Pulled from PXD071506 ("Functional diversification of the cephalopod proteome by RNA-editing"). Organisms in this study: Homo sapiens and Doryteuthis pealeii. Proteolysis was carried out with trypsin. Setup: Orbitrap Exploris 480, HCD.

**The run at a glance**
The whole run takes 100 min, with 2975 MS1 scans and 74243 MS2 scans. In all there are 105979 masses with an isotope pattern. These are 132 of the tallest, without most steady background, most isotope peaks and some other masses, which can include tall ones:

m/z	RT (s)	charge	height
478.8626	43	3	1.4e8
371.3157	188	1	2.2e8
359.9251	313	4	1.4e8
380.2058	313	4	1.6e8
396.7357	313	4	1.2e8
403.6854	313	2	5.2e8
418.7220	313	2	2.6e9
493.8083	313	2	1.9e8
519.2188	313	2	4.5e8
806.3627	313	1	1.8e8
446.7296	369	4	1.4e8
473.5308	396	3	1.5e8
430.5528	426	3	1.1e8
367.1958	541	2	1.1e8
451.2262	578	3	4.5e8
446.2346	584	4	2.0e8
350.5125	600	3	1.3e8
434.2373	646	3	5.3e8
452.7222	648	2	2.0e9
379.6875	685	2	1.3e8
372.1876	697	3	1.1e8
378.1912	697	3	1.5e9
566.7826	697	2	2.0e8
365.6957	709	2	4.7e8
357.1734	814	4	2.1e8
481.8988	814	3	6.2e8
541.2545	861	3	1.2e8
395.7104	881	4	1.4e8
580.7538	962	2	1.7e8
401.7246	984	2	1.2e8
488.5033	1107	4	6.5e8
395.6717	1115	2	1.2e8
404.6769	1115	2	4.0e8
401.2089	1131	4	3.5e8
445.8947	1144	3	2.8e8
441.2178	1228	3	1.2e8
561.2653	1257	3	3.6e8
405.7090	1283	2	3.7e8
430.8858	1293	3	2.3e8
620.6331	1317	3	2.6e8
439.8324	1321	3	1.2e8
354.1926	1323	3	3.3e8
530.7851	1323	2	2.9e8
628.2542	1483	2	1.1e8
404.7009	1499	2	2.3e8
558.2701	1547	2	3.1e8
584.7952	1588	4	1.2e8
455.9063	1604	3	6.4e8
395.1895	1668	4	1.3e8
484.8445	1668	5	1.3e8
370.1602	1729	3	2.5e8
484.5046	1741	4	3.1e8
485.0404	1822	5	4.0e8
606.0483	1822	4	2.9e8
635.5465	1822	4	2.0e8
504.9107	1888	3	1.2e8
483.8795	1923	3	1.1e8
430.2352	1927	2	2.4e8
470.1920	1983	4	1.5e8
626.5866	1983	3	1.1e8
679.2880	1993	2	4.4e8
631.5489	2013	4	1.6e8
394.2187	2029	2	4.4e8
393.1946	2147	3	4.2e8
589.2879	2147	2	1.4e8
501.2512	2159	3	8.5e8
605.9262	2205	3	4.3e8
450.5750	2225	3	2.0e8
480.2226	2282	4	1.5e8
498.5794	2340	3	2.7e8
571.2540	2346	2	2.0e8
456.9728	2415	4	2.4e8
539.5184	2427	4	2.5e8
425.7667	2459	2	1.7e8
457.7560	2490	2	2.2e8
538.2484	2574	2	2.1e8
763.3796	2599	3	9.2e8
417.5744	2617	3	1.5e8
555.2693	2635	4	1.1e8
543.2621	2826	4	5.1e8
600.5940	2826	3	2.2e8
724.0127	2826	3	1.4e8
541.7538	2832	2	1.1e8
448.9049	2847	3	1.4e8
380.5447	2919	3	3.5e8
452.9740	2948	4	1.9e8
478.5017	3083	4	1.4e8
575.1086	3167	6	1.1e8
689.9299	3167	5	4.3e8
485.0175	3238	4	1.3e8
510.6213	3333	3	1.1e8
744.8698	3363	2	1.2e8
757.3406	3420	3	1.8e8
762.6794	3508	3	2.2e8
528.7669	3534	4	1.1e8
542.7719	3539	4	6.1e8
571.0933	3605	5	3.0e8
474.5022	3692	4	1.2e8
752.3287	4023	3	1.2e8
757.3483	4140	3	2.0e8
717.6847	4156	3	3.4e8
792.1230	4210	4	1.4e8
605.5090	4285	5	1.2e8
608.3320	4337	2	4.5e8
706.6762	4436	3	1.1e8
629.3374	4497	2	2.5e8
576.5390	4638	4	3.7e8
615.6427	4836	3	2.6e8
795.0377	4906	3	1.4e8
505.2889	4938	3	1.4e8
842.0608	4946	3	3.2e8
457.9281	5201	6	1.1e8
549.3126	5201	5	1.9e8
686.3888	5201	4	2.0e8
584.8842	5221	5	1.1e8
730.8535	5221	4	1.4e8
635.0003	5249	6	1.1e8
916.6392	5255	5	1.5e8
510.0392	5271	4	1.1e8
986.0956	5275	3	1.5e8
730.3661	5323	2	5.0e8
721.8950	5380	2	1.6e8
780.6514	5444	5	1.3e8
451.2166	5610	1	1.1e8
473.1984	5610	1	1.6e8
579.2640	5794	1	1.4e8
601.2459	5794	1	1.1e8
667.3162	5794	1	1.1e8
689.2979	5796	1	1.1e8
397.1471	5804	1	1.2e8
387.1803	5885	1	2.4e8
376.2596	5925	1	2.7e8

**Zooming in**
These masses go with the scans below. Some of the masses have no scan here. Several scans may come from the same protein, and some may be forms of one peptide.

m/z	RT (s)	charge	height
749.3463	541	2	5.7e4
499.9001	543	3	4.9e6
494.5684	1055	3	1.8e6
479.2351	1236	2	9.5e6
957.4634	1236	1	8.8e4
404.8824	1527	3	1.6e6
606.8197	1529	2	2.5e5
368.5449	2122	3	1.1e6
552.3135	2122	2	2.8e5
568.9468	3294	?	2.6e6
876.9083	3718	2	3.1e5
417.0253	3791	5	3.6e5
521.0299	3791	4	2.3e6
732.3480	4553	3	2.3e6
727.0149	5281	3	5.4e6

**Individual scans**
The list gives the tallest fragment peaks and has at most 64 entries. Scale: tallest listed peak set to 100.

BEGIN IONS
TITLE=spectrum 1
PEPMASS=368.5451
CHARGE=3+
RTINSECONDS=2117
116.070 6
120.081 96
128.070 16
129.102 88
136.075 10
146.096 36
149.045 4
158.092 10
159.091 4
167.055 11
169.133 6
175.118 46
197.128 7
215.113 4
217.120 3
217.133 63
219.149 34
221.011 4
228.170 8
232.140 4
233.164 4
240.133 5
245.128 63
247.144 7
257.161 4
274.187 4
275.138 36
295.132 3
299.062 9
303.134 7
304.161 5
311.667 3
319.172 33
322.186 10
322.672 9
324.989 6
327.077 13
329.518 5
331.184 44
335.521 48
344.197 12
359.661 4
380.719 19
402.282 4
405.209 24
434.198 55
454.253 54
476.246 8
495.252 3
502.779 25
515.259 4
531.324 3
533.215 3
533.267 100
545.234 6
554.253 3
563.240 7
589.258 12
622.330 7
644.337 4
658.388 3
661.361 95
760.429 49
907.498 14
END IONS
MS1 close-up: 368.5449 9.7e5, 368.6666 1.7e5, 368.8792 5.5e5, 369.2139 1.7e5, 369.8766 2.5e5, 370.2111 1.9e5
Annotated peaks: y(1) = 175.12, y(2) = 304.16, y(3) = 405.21, y(4) = 476.25, y(5) = 533.27, y(6) = 661.36, y(6)^2 = 331.18, y(7) = 760.43, y(7)^2 = 380.72, y(8) = 907.50, y(8)^2 = 454.25, y(9)^2 = 502.78, y(9)^3 = 335.52, b(2) = 197.13, b(3) = 344.20, y(1)-17 = 158.09, y(5)-18 = 515.26, y(6)-17 = 644.34, y(6)-17^2 = 322.67, a(2) = 169.13, internal PF-28 = 217.13, internal FV-28 = 219.15, internal VK = 228.17, internal PF = 245.13, internal FV = 247.14, internal KGA = 257.16, immonium F = 120.08
Peptide call: VPFVKGATER - 99%

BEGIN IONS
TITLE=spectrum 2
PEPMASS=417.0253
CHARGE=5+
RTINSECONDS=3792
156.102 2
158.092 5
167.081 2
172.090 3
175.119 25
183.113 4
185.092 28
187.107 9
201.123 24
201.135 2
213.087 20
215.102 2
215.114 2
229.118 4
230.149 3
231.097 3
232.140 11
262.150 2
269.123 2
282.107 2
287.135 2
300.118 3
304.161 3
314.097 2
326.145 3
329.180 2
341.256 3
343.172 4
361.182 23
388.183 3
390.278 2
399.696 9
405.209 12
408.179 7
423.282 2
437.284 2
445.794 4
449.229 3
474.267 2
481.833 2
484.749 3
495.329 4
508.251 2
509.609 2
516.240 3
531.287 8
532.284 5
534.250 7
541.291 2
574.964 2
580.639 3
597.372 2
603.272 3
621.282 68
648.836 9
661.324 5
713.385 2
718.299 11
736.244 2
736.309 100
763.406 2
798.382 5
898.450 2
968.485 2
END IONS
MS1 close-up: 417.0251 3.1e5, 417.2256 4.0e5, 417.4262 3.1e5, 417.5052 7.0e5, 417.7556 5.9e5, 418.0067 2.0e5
Annotated peaks: y(1) = 175.12, y(4) = 532.28, y(5) = 661.32, y(6) = 798.38, y(6)^2 = 399.70, y(7)^2 = 449.23, y(8) = 968.49, y(8)^2 = 484.75, y(9)^2 = 541.29, y(11)^2 = 648.84, y(13)^2 = 763.41, y(15)^3 = 580.64, b(2) = 229.12, b(13)^3 = 474.27, y(1)-17 = 158.09, a(2) = 201.12, internal TNL = 329.18
Peptide call: DLLDVTKTNLAVHEDKNR - 99%

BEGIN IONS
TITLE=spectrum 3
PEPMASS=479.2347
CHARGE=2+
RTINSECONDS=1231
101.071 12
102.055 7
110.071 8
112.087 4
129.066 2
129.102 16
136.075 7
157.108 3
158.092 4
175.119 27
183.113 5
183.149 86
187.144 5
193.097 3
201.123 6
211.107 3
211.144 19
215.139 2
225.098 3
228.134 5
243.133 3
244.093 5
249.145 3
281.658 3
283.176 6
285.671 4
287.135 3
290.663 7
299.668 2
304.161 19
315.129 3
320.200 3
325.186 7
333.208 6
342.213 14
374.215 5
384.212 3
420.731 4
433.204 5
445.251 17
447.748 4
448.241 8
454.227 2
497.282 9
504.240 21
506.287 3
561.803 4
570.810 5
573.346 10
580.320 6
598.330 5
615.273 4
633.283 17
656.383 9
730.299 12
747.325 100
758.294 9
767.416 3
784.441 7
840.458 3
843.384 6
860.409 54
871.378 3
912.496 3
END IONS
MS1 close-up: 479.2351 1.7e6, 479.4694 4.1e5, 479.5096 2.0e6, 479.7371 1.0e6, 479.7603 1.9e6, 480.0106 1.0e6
Annotated peaks: y(1) = 175.12, y(2) = 304.16, y(3) = 433.20, y(4) = 504.24, y(5) = 633.28, y(6) = 747.33, y(7) = 860.41, b(2) = 211.14, b(3) = 325.19, b(4) = 454.23, y(1)-18 = 157.11, y(1)-17 = 158.09, y(2)-17 = 287.14, y(5)-18 = 615.27, y(6)-17 = 730.30, y(7)-17 = 843.38, a(2) = 183.15, internal LN = 228.13, internal NE = 244.09, internal NEA = 315.13, immonium E = 102.06, immonium R-17 = 112.09
Peptide call: PLNEAEER - 99%

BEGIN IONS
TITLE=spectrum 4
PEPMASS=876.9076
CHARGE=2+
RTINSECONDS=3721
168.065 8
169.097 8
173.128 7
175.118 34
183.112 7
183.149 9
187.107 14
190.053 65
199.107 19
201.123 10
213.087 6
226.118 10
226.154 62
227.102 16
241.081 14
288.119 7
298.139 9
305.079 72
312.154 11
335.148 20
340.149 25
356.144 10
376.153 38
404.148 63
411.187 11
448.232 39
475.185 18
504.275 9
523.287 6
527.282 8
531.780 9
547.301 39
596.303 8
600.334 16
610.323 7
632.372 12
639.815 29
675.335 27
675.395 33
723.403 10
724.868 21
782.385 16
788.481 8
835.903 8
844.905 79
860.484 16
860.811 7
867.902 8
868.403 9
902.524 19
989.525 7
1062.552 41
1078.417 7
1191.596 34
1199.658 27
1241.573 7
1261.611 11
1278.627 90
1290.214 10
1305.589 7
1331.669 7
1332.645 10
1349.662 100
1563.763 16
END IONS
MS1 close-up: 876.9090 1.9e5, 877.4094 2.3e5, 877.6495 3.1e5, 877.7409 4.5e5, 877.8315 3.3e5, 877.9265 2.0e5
Annotated peaks: y(1) = 175.12, y(2) = 335.15, y(3) = 448.23, y(4) = 547.30, y(5) = 675.40, y(6) = 788.48, y(7) = 902.52, y(8) = 1062.55, y(8)^2 = 531.78, y(9) = 1191.60, y(9)^2 = 596.30, y(10) = 1278.63, y(10)^2 = 639.82, y(11) = 1349.66, y(11)^2 = 675.34, y(12)^2 = 724.87, y(13) = 1563.76, y(13)^2 = 782.39, b(1) = 190.05, b(2) = 305.08, b(3) = 404.15, b(4) = 475.19, b(9) = 1078.42, b(11) = 1305.59, y(10)-17 = 1261.61, y(11)-17 = 1332.65, b(2)-64 = 241.08, b(3)-64 = 340.15, b(4)-64 = 411.19, b(11)-64 = 1241.57, a(3) = 376.15, precursor-64^2 = 844.91, precursor-18^2 = 867.90, internal ASE = 288.12, precursor-18^2+i = 868.40
Peptide call: (ac)-M(ox)DVASEC(cam)NIKVIC(cam)R - 99%

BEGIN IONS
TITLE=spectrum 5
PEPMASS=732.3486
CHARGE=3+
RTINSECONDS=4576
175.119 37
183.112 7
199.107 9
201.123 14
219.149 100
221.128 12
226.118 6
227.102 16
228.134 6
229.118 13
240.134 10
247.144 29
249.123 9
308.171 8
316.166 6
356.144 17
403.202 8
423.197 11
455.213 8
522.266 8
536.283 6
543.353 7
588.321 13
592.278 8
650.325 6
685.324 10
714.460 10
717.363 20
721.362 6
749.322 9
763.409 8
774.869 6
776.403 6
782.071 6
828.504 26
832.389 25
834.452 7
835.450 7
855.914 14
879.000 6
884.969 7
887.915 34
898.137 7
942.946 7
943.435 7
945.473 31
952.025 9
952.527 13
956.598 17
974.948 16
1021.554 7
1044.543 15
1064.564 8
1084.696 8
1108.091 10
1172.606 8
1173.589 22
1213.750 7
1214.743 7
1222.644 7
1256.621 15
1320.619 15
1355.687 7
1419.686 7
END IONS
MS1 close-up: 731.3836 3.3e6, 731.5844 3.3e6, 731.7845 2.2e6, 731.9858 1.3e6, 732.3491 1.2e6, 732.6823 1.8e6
Annotated peaks: y(1) = 175.12, y(3) = 403.20, y(5) = 588.32, y(6) = 717.36, y(7) = 832.39, y(8) = 945.47, y(9) = 1044.54, y(10) = 1173.59, y(11) = 1320.62, y(12) = 1419.69, y(13)^2 = 774.87, y(15)^2 = 887.92, y(17)^2 = 974.95, b(2) = 247.14, y(11)-64 = 1256.62, y(12)-64 = 1355.69, y(15)-64^2 = 855.91, y(17)-64^2 = 942.95, b(3)-18 = 316.17, a(2) = 219.15, internal PE-28 = 199.11, internal EV-28 = 201.12, internal PE = 227.10, internal EV = 229.12, internal PEE = 356.14, internal PEEV = 455.21
Peptide call: FVSSPEEVM(ox)EVIDEGKNNR - 99%

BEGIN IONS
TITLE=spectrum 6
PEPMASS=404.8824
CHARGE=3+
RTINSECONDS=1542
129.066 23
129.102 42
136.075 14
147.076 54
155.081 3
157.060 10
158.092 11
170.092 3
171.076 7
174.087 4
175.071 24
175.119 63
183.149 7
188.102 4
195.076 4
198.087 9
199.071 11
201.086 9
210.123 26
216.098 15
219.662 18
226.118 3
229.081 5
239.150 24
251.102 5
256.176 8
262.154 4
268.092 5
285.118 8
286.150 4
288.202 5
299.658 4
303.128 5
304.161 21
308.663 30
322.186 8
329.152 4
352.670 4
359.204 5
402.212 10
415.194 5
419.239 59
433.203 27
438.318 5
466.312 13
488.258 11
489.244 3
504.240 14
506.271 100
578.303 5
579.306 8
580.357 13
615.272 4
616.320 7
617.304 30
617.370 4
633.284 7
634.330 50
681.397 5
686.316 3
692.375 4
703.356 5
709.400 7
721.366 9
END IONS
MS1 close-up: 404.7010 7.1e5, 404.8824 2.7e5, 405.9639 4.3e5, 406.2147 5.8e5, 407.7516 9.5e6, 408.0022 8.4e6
Relative to scan 3, this peptide measures about 255.17 Da heavier. Shared peaks include scan 3's y(1), y(2), y(3), y(4) and y(5). Moved by the same mass: scan 3's b(2) to 466.31 (b(4) here), b(3) to 580.36 (b(5) here), b(4) to 709.40 (b(6) here).
Annotated peaks: y(1) = 175.12, y(2) = 304.16, y(3) = 433.20, y(4) = 504.24, y(5) = 633.28, b(2) = 256.18, b(4) = 466.31, b(5) = 580.36, b(6) = 709.40, y(1)-17 = 158.09, y(2)-18 = 286.15, y(3)-18 = 415.19, y(5)-18 = 615.27, b(2)-17 = 239.15, b(6)-17 = 692.38, a(4) = 438.32
Peptide call: VRPLNEAEER - 99%

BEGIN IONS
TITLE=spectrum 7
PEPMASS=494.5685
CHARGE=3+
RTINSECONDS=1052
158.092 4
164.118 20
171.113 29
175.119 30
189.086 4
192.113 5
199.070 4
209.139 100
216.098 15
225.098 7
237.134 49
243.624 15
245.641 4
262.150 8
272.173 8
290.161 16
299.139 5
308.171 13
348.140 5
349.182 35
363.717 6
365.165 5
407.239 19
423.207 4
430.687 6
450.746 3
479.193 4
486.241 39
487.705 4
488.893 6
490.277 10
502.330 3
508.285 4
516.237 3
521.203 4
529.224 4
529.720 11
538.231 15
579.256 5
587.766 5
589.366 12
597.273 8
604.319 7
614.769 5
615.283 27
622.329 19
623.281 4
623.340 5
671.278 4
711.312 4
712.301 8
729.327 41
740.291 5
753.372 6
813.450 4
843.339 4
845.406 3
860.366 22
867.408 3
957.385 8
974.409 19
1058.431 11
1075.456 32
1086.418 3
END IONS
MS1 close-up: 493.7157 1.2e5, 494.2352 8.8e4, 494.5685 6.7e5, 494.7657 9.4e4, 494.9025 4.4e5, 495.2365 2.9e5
Annotated peaks: y(1) = 175.12, y(2) = 262.15, y(3) = 349.18, y(4) = 486.24, y(4)^2 = 243.62, y(5) = 615.28, y(6) = 729.33, y(6)^2 = 365.17, y(7) = 860.37, y(7)^2 = 430.69, y(8) = 974.41, y(8)^2 = 487.71, y(9) = 1075.46, y(9)^2 = 538.23, y(10)^2 = 587.77, y(11)^2 = 623.28, b(2) = 237.13, b(3) = 308.17, b(4) = 407.24, b(5) = 508.29, b(6) = 622.33, b(7) = 753.37, b(8) = 867.41, y(1)-17 = 158.09, y(5)-18 = 597.27, y(5)-18^2 = 299.14, y(6)-18 = 711.31, y(6)-17 = 712.30, y(7)-17 = 843.34, y(8)-17 = 957.39, y(8)-17^2 = 479.19, y(9)-17 = 1058.43, y(9)-18^2 = 529.22, y(9)-17^2 = 529.72, y(10)-17^2 = 579.26, y(11)-17^2 = 614.77, b(3)-18 = 290.16, b(5)-18 = 490.28, b(5)-18^2 = 245.64, b(6)-18 = 604.32, a(2) = 209.14, precursor-17^3 = 488.89, internal VA = 171.11, internal TN = 216.10, internal HS = 225.10
Peptide call: HVAVTNMNEHSSR - 99%

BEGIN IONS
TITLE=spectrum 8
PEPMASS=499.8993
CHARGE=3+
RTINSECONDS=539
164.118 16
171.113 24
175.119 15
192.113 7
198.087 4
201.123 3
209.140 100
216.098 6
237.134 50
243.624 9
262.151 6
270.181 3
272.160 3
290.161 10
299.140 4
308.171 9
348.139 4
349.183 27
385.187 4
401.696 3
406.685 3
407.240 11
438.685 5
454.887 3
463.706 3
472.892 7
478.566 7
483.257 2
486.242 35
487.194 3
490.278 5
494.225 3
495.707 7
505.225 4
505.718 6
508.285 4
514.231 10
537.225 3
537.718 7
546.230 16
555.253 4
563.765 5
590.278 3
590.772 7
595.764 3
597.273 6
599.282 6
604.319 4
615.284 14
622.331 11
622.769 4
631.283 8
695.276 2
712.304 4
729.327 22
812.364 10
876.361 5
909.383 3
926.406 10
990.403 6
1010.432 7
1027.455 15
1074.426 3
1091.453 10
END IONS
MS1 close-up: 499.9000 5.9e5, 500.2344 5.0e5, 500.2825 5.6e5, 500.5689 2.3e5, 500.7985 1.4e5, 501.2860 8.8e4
Against scan 7, the neutral mass is about 15.99 Da heavier. The peaks in common include that scan's b(6), y(1), y(2), y(3), y(4), y(4)^2, y(5) and y(6). Shifted by that mass, divided by the ion's charge: that scan's y(7) to 876.36, y(7)^2 to 438.69, y(8) to 990.40, y(8)^2 to 495.71, y(9) to 1091.45.
Annotated peaks: y(1) = 175.12, y(2) = 262.15, y(3) = 349.18, y(4) = 486.24, y(4)^2 = 243.62, y(5) = 615.28, y(6) = 729.33, y(7) = 876.36, y(7)^2 = 438.69, y(8) = 990.40, y(8)^2 = 495.71, y(9) = 1091.45, y(9)^2 = 546.23, y(10)^2 = 595.76, y(11)^2 = 631.28, b(2) = 237.13, b(3) = 308.17, b(4) = 407.24, b(5) = 508.29, b(6) = 622.33, b(7)^2 = 385.19, y(5)-18 = 597.27, y(5)-18^2 = 299.14, y(6)-17 = 712.30, y(7)-64 = 812.36, y(7)-64^2 = 406.69, y(8)-64 = 926.41, y(8)-64^2 = 463.71, y(8)-17^2 = 487.19, y(9)-64 = 1027.46, y(9)-17 = 1074.43, y(9)-64^2 = 514.23, y(9)-18^2 = 537.23, y(9)-17^2 = 537.72, y(10)-64^2 = 563.77, y(11)-64^2 = 599.28, y(11)-17^2 = 622.77, b(3)-18 = 290.16, b(5)-18 = 490.28, b(6)-18 = 604.32, a(2) = 209.14, precursor-64^3 = 478.57, precursor-17^3 = 494.23, internal VA = 171.11, internal TN-18 = 198.09, internal VT = 201.12, internal TN = 216.10, internal VAV = 270.18, internal AVT = 272.16
Peptide call: HVAVTNM(ox)NEHSSR - 99%

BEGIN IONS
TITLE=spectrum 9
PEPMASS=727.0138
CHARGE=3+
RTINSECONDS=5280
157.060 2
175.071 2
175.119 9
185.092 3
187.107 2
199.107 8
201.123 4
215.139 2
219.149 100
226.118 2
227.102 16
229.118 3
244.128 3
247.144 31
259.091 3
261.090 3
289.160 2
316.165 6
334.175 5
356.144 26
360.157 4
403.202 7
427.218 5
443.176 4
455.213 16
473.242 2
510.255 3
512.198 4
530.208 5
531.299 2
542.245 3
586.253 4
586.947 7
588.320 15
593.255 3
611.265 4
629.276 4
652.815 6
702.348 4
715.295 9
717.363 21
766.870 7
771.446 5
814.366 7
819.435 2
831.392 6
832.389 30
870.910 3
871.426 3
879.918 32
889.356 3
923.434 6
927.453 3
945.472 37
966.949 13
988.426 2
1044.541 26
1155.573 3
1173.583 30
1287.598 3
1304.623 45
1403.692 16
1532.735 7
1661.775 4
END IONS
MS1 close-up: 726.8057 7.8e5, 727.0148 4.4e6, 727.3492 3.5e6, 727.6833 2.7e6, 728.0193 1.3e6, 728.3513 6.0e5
Compared with scan 5, this peptide measures about 16.00 Da lighter. Recurring here: scan 5's y(1), y(3), y(5), y(6), y(7), y(8), y(9) and y(10). Shifted by that mass, divided by the ion's charge: that scan's y(11) to 1304.62, y(12) to 1403.69, y(13)^2 to 766.87, y(15)^2 to 879.92, y(17)^2 to 966.95.
Annotated peaks: y(1) = 175.12, y(2) = 289.16, y(3) = 403.20, y(4) = 531.30, y(5) = 588.32, y(6) = 717.36, y(7) = 832.39, y(8) = 945.47, y(8)^2 = 473.24, y(9) = 1044.54, y(10) = 1173.58, y(11) = 1304.62, y(11)^2 = 652.82, y(12) = 1403.69, y(12)^2 = 702.35, y(13) = 1532.74, y(13)^2 = 766.87, y(14) = 1661.78, y(14)^2 = 831.39, y(15)^2 = 879.92, y(16)^2 = 923.43, y(17)^2 = 966.95, b(2) = 247.14, b(3) = 334.18, y(10)-18 = 1155.57, y(11)-17 = 1287.60, y(15)-18^2 = 870.91, b(3)-18 = 316.17, a(2) = 219.15, internal SS-18 = 157.06, internal SS = 175.07, internal SP = 185.09, internal VS = 187.11, internal PE-28 = 199.11, internal EV-28 = 201.12, internal PE = 227.10, internal EV = 229.12, internal EE = 259.09, internal ME = 261.09, internal PEE = 356.14, internal EVM = 360.16, internal SPEE = 443.18, internal PEEV = 455.21, internal PEEVM = 586.25, internal PEEVME = 715.30
Peptide call: FVSSPEEVMEVIDEGKNNR - 99%

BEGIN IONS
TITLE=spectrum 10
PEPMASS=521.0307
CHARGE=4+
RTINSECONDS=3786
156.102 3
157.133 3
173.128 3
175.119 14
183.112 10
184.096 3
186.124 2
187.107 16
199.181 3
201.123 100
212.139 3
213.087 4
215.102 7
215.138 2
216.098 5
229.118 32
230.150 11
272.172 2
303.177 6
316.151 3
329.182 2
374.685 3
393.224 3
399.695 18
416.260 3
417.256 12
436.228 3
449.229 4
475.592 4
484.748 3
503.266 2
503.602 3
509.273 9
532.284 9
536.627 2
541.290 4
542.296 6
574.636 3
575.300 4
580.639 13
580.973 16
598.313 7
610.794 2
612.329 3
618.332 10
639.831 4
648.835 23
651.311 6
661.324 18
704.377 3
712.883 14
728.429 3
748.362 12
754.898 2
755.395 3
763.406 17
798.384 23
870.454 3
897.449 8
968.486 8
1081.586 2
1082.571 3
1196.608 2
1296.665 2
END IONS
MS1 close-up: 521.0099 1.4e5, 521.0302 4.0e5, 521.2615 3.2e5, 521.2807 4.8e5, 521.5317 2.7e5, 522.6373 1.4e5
Same neutral mass as scan 2, at another charge and at about the same time. Shared peaks include that scan's y(6)^2, y(7)^2, y(8), y(8)^2, y(9)^2, y(11)^2, y(13)^2 and y(15)^3.
Annotated peaks: y(1) = 175.12, y(3) = 417.26, y(4) = 532.28, y(5) = 661.32, y(6) = 798.38, y(6)^2 = 399.70, y(7) = 897.45, y(7)^2 = 449.23, y(8) = 968.49, y(8)^2 = 484.75, y(9)^2 = 541.29, y(10)^2 = 598.31, y(11) = 1296.67, y(11)^2 = 648.84, y(12)^2 = 712.88, y(12)^3 = 475.59, y(13)^2 = 763.41, y(13)^3 = 509.27, y(14)^3 = 542.30, y(15)^2 = 870.45, y(15)^3 = 580.64, y(16)^3 = 618.33, b(2) = 229.12, b(7)^2 = 393.22, y(11)-18^2 = 639.83, y(13)-17^2 = 754.90, a(2) = 201.12, internal DV-28 = 187.11, internal TK-18 = 212.14, internal DV = 215.10, internal TN = 216.10, internal TK = 230.15, internal DVT = 316.15, internal TNL = 329.18, y(15)^3+i = 580.97, y(13)-17^2+i = 755.40
Peptide call: DLLDVTKTNLAVHEDKNR - 99%

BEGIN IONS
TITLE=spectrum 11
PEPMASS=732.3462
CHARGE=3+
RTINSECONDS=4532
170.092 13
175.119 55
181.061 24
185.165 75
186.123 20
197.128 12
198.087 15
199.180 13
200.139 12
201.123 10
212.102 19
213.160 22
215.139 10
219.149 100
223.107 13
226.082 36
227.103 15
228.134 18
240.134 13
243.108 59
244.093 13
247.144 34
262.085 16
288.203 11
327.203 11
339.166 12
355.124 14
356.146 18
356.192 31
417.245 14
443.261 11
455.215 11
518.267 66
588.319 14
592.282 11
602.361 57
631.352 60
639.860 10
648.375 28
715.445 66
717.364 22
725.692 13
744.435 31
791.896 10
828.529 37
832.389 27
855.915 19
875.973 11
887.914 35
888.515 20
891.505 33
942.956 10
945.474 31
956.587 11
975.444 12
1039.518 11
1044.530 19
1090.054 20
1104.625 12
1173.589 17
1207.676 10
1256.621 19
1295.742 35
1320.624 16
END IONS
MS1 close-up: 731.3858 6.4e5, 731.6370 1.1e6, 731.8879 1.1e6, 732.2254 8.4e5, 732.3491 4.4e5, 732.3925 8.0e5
Same precursor as scan 5. Shared peaks include scan 5's y(5), y(6), y(7), y(8), y(9), y(10), y(11) and y(15)^2.
Annotated peaks: y(1) = 175.12, y(5) = 588.32, y(6) = 717.36, y(7) = 832.39, y(8) = 945.47, y(9) = 1044.53, y(10) = 1173.59, y(11) = 1320.62, y(15)^2 = 887.91, b(2) = 247.14, b(5) = 518.27, y(11)-64 = 1256.62, y(15)-64^2 = 855.92, a(2) = 219.15, internal PEE = 356.15, internal PEEV = 455.22
Peptide call: FVSSPEEVM(ox)EVIDEGKNNR - 99%

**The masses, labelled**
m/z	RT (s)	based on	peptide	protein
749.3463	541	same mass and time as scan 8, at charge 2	HVAVTNM(ox)NEHSSR	Kinesin heavy chain (P21613) (or a close relative)
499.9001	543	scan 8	HVAVTNM(ox)NEHSSR	Kinesin heavy chain (P21613) (or a close relative)
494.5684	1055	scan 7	HVAVTNMNEHSSR	Kinesin heavy chain (P21613) (or a close relative)
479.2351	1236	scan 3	PLNEAEER	Kinesin heavy chain (P21613)
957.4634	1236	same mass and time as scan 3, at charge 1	PLNEAEER	Kinesin heavy chain (P21613)
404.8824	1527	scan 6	VRPLNEAEER	Kinesin heavy chain (P21613)
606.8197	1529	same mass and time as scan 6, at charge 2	VRPLNEAEER	Kinesin heavy chain (P21613)
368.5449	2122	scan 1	VPFVKGATER	Kinesin heavy chain (P21613)
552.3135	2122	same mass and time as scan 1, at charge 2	VPFVKGATER	Kinesin heavy chain (P21613)
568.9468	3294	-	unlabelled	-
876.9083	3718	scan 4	(ac)-M(ox)DVASEC(cam)NIKVIC(cam)R	Kinesin heavy chain (P21613)
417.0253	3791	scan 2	DLLDVTKTNLAVHEDKNR	Kinesin heavy chain (P21613)
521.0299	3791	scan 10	DLLDVTKTNLAVHEDKNR	Kinesin heavy chain (P21613)
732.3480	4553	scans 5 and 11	FVSSPEEVM(ox)EVIDEGKNNR	Kinesin heavy chain (P21613)
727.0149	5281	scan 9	FVSSPEEVMEVIDEGKNNR	Kinesin heavy chain (P21613)

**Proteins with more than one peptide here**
- Scans 1, 2, 3, 4, 5, 6, 7, 8, 9, 10 and 11: 7 peptides of Kinesin heavy chain (P21613, Doryteuthis pealeii). These scans cover residues 1-24 and 144-203 of its 967 residues. 1 of the peptides could also come from a close relative.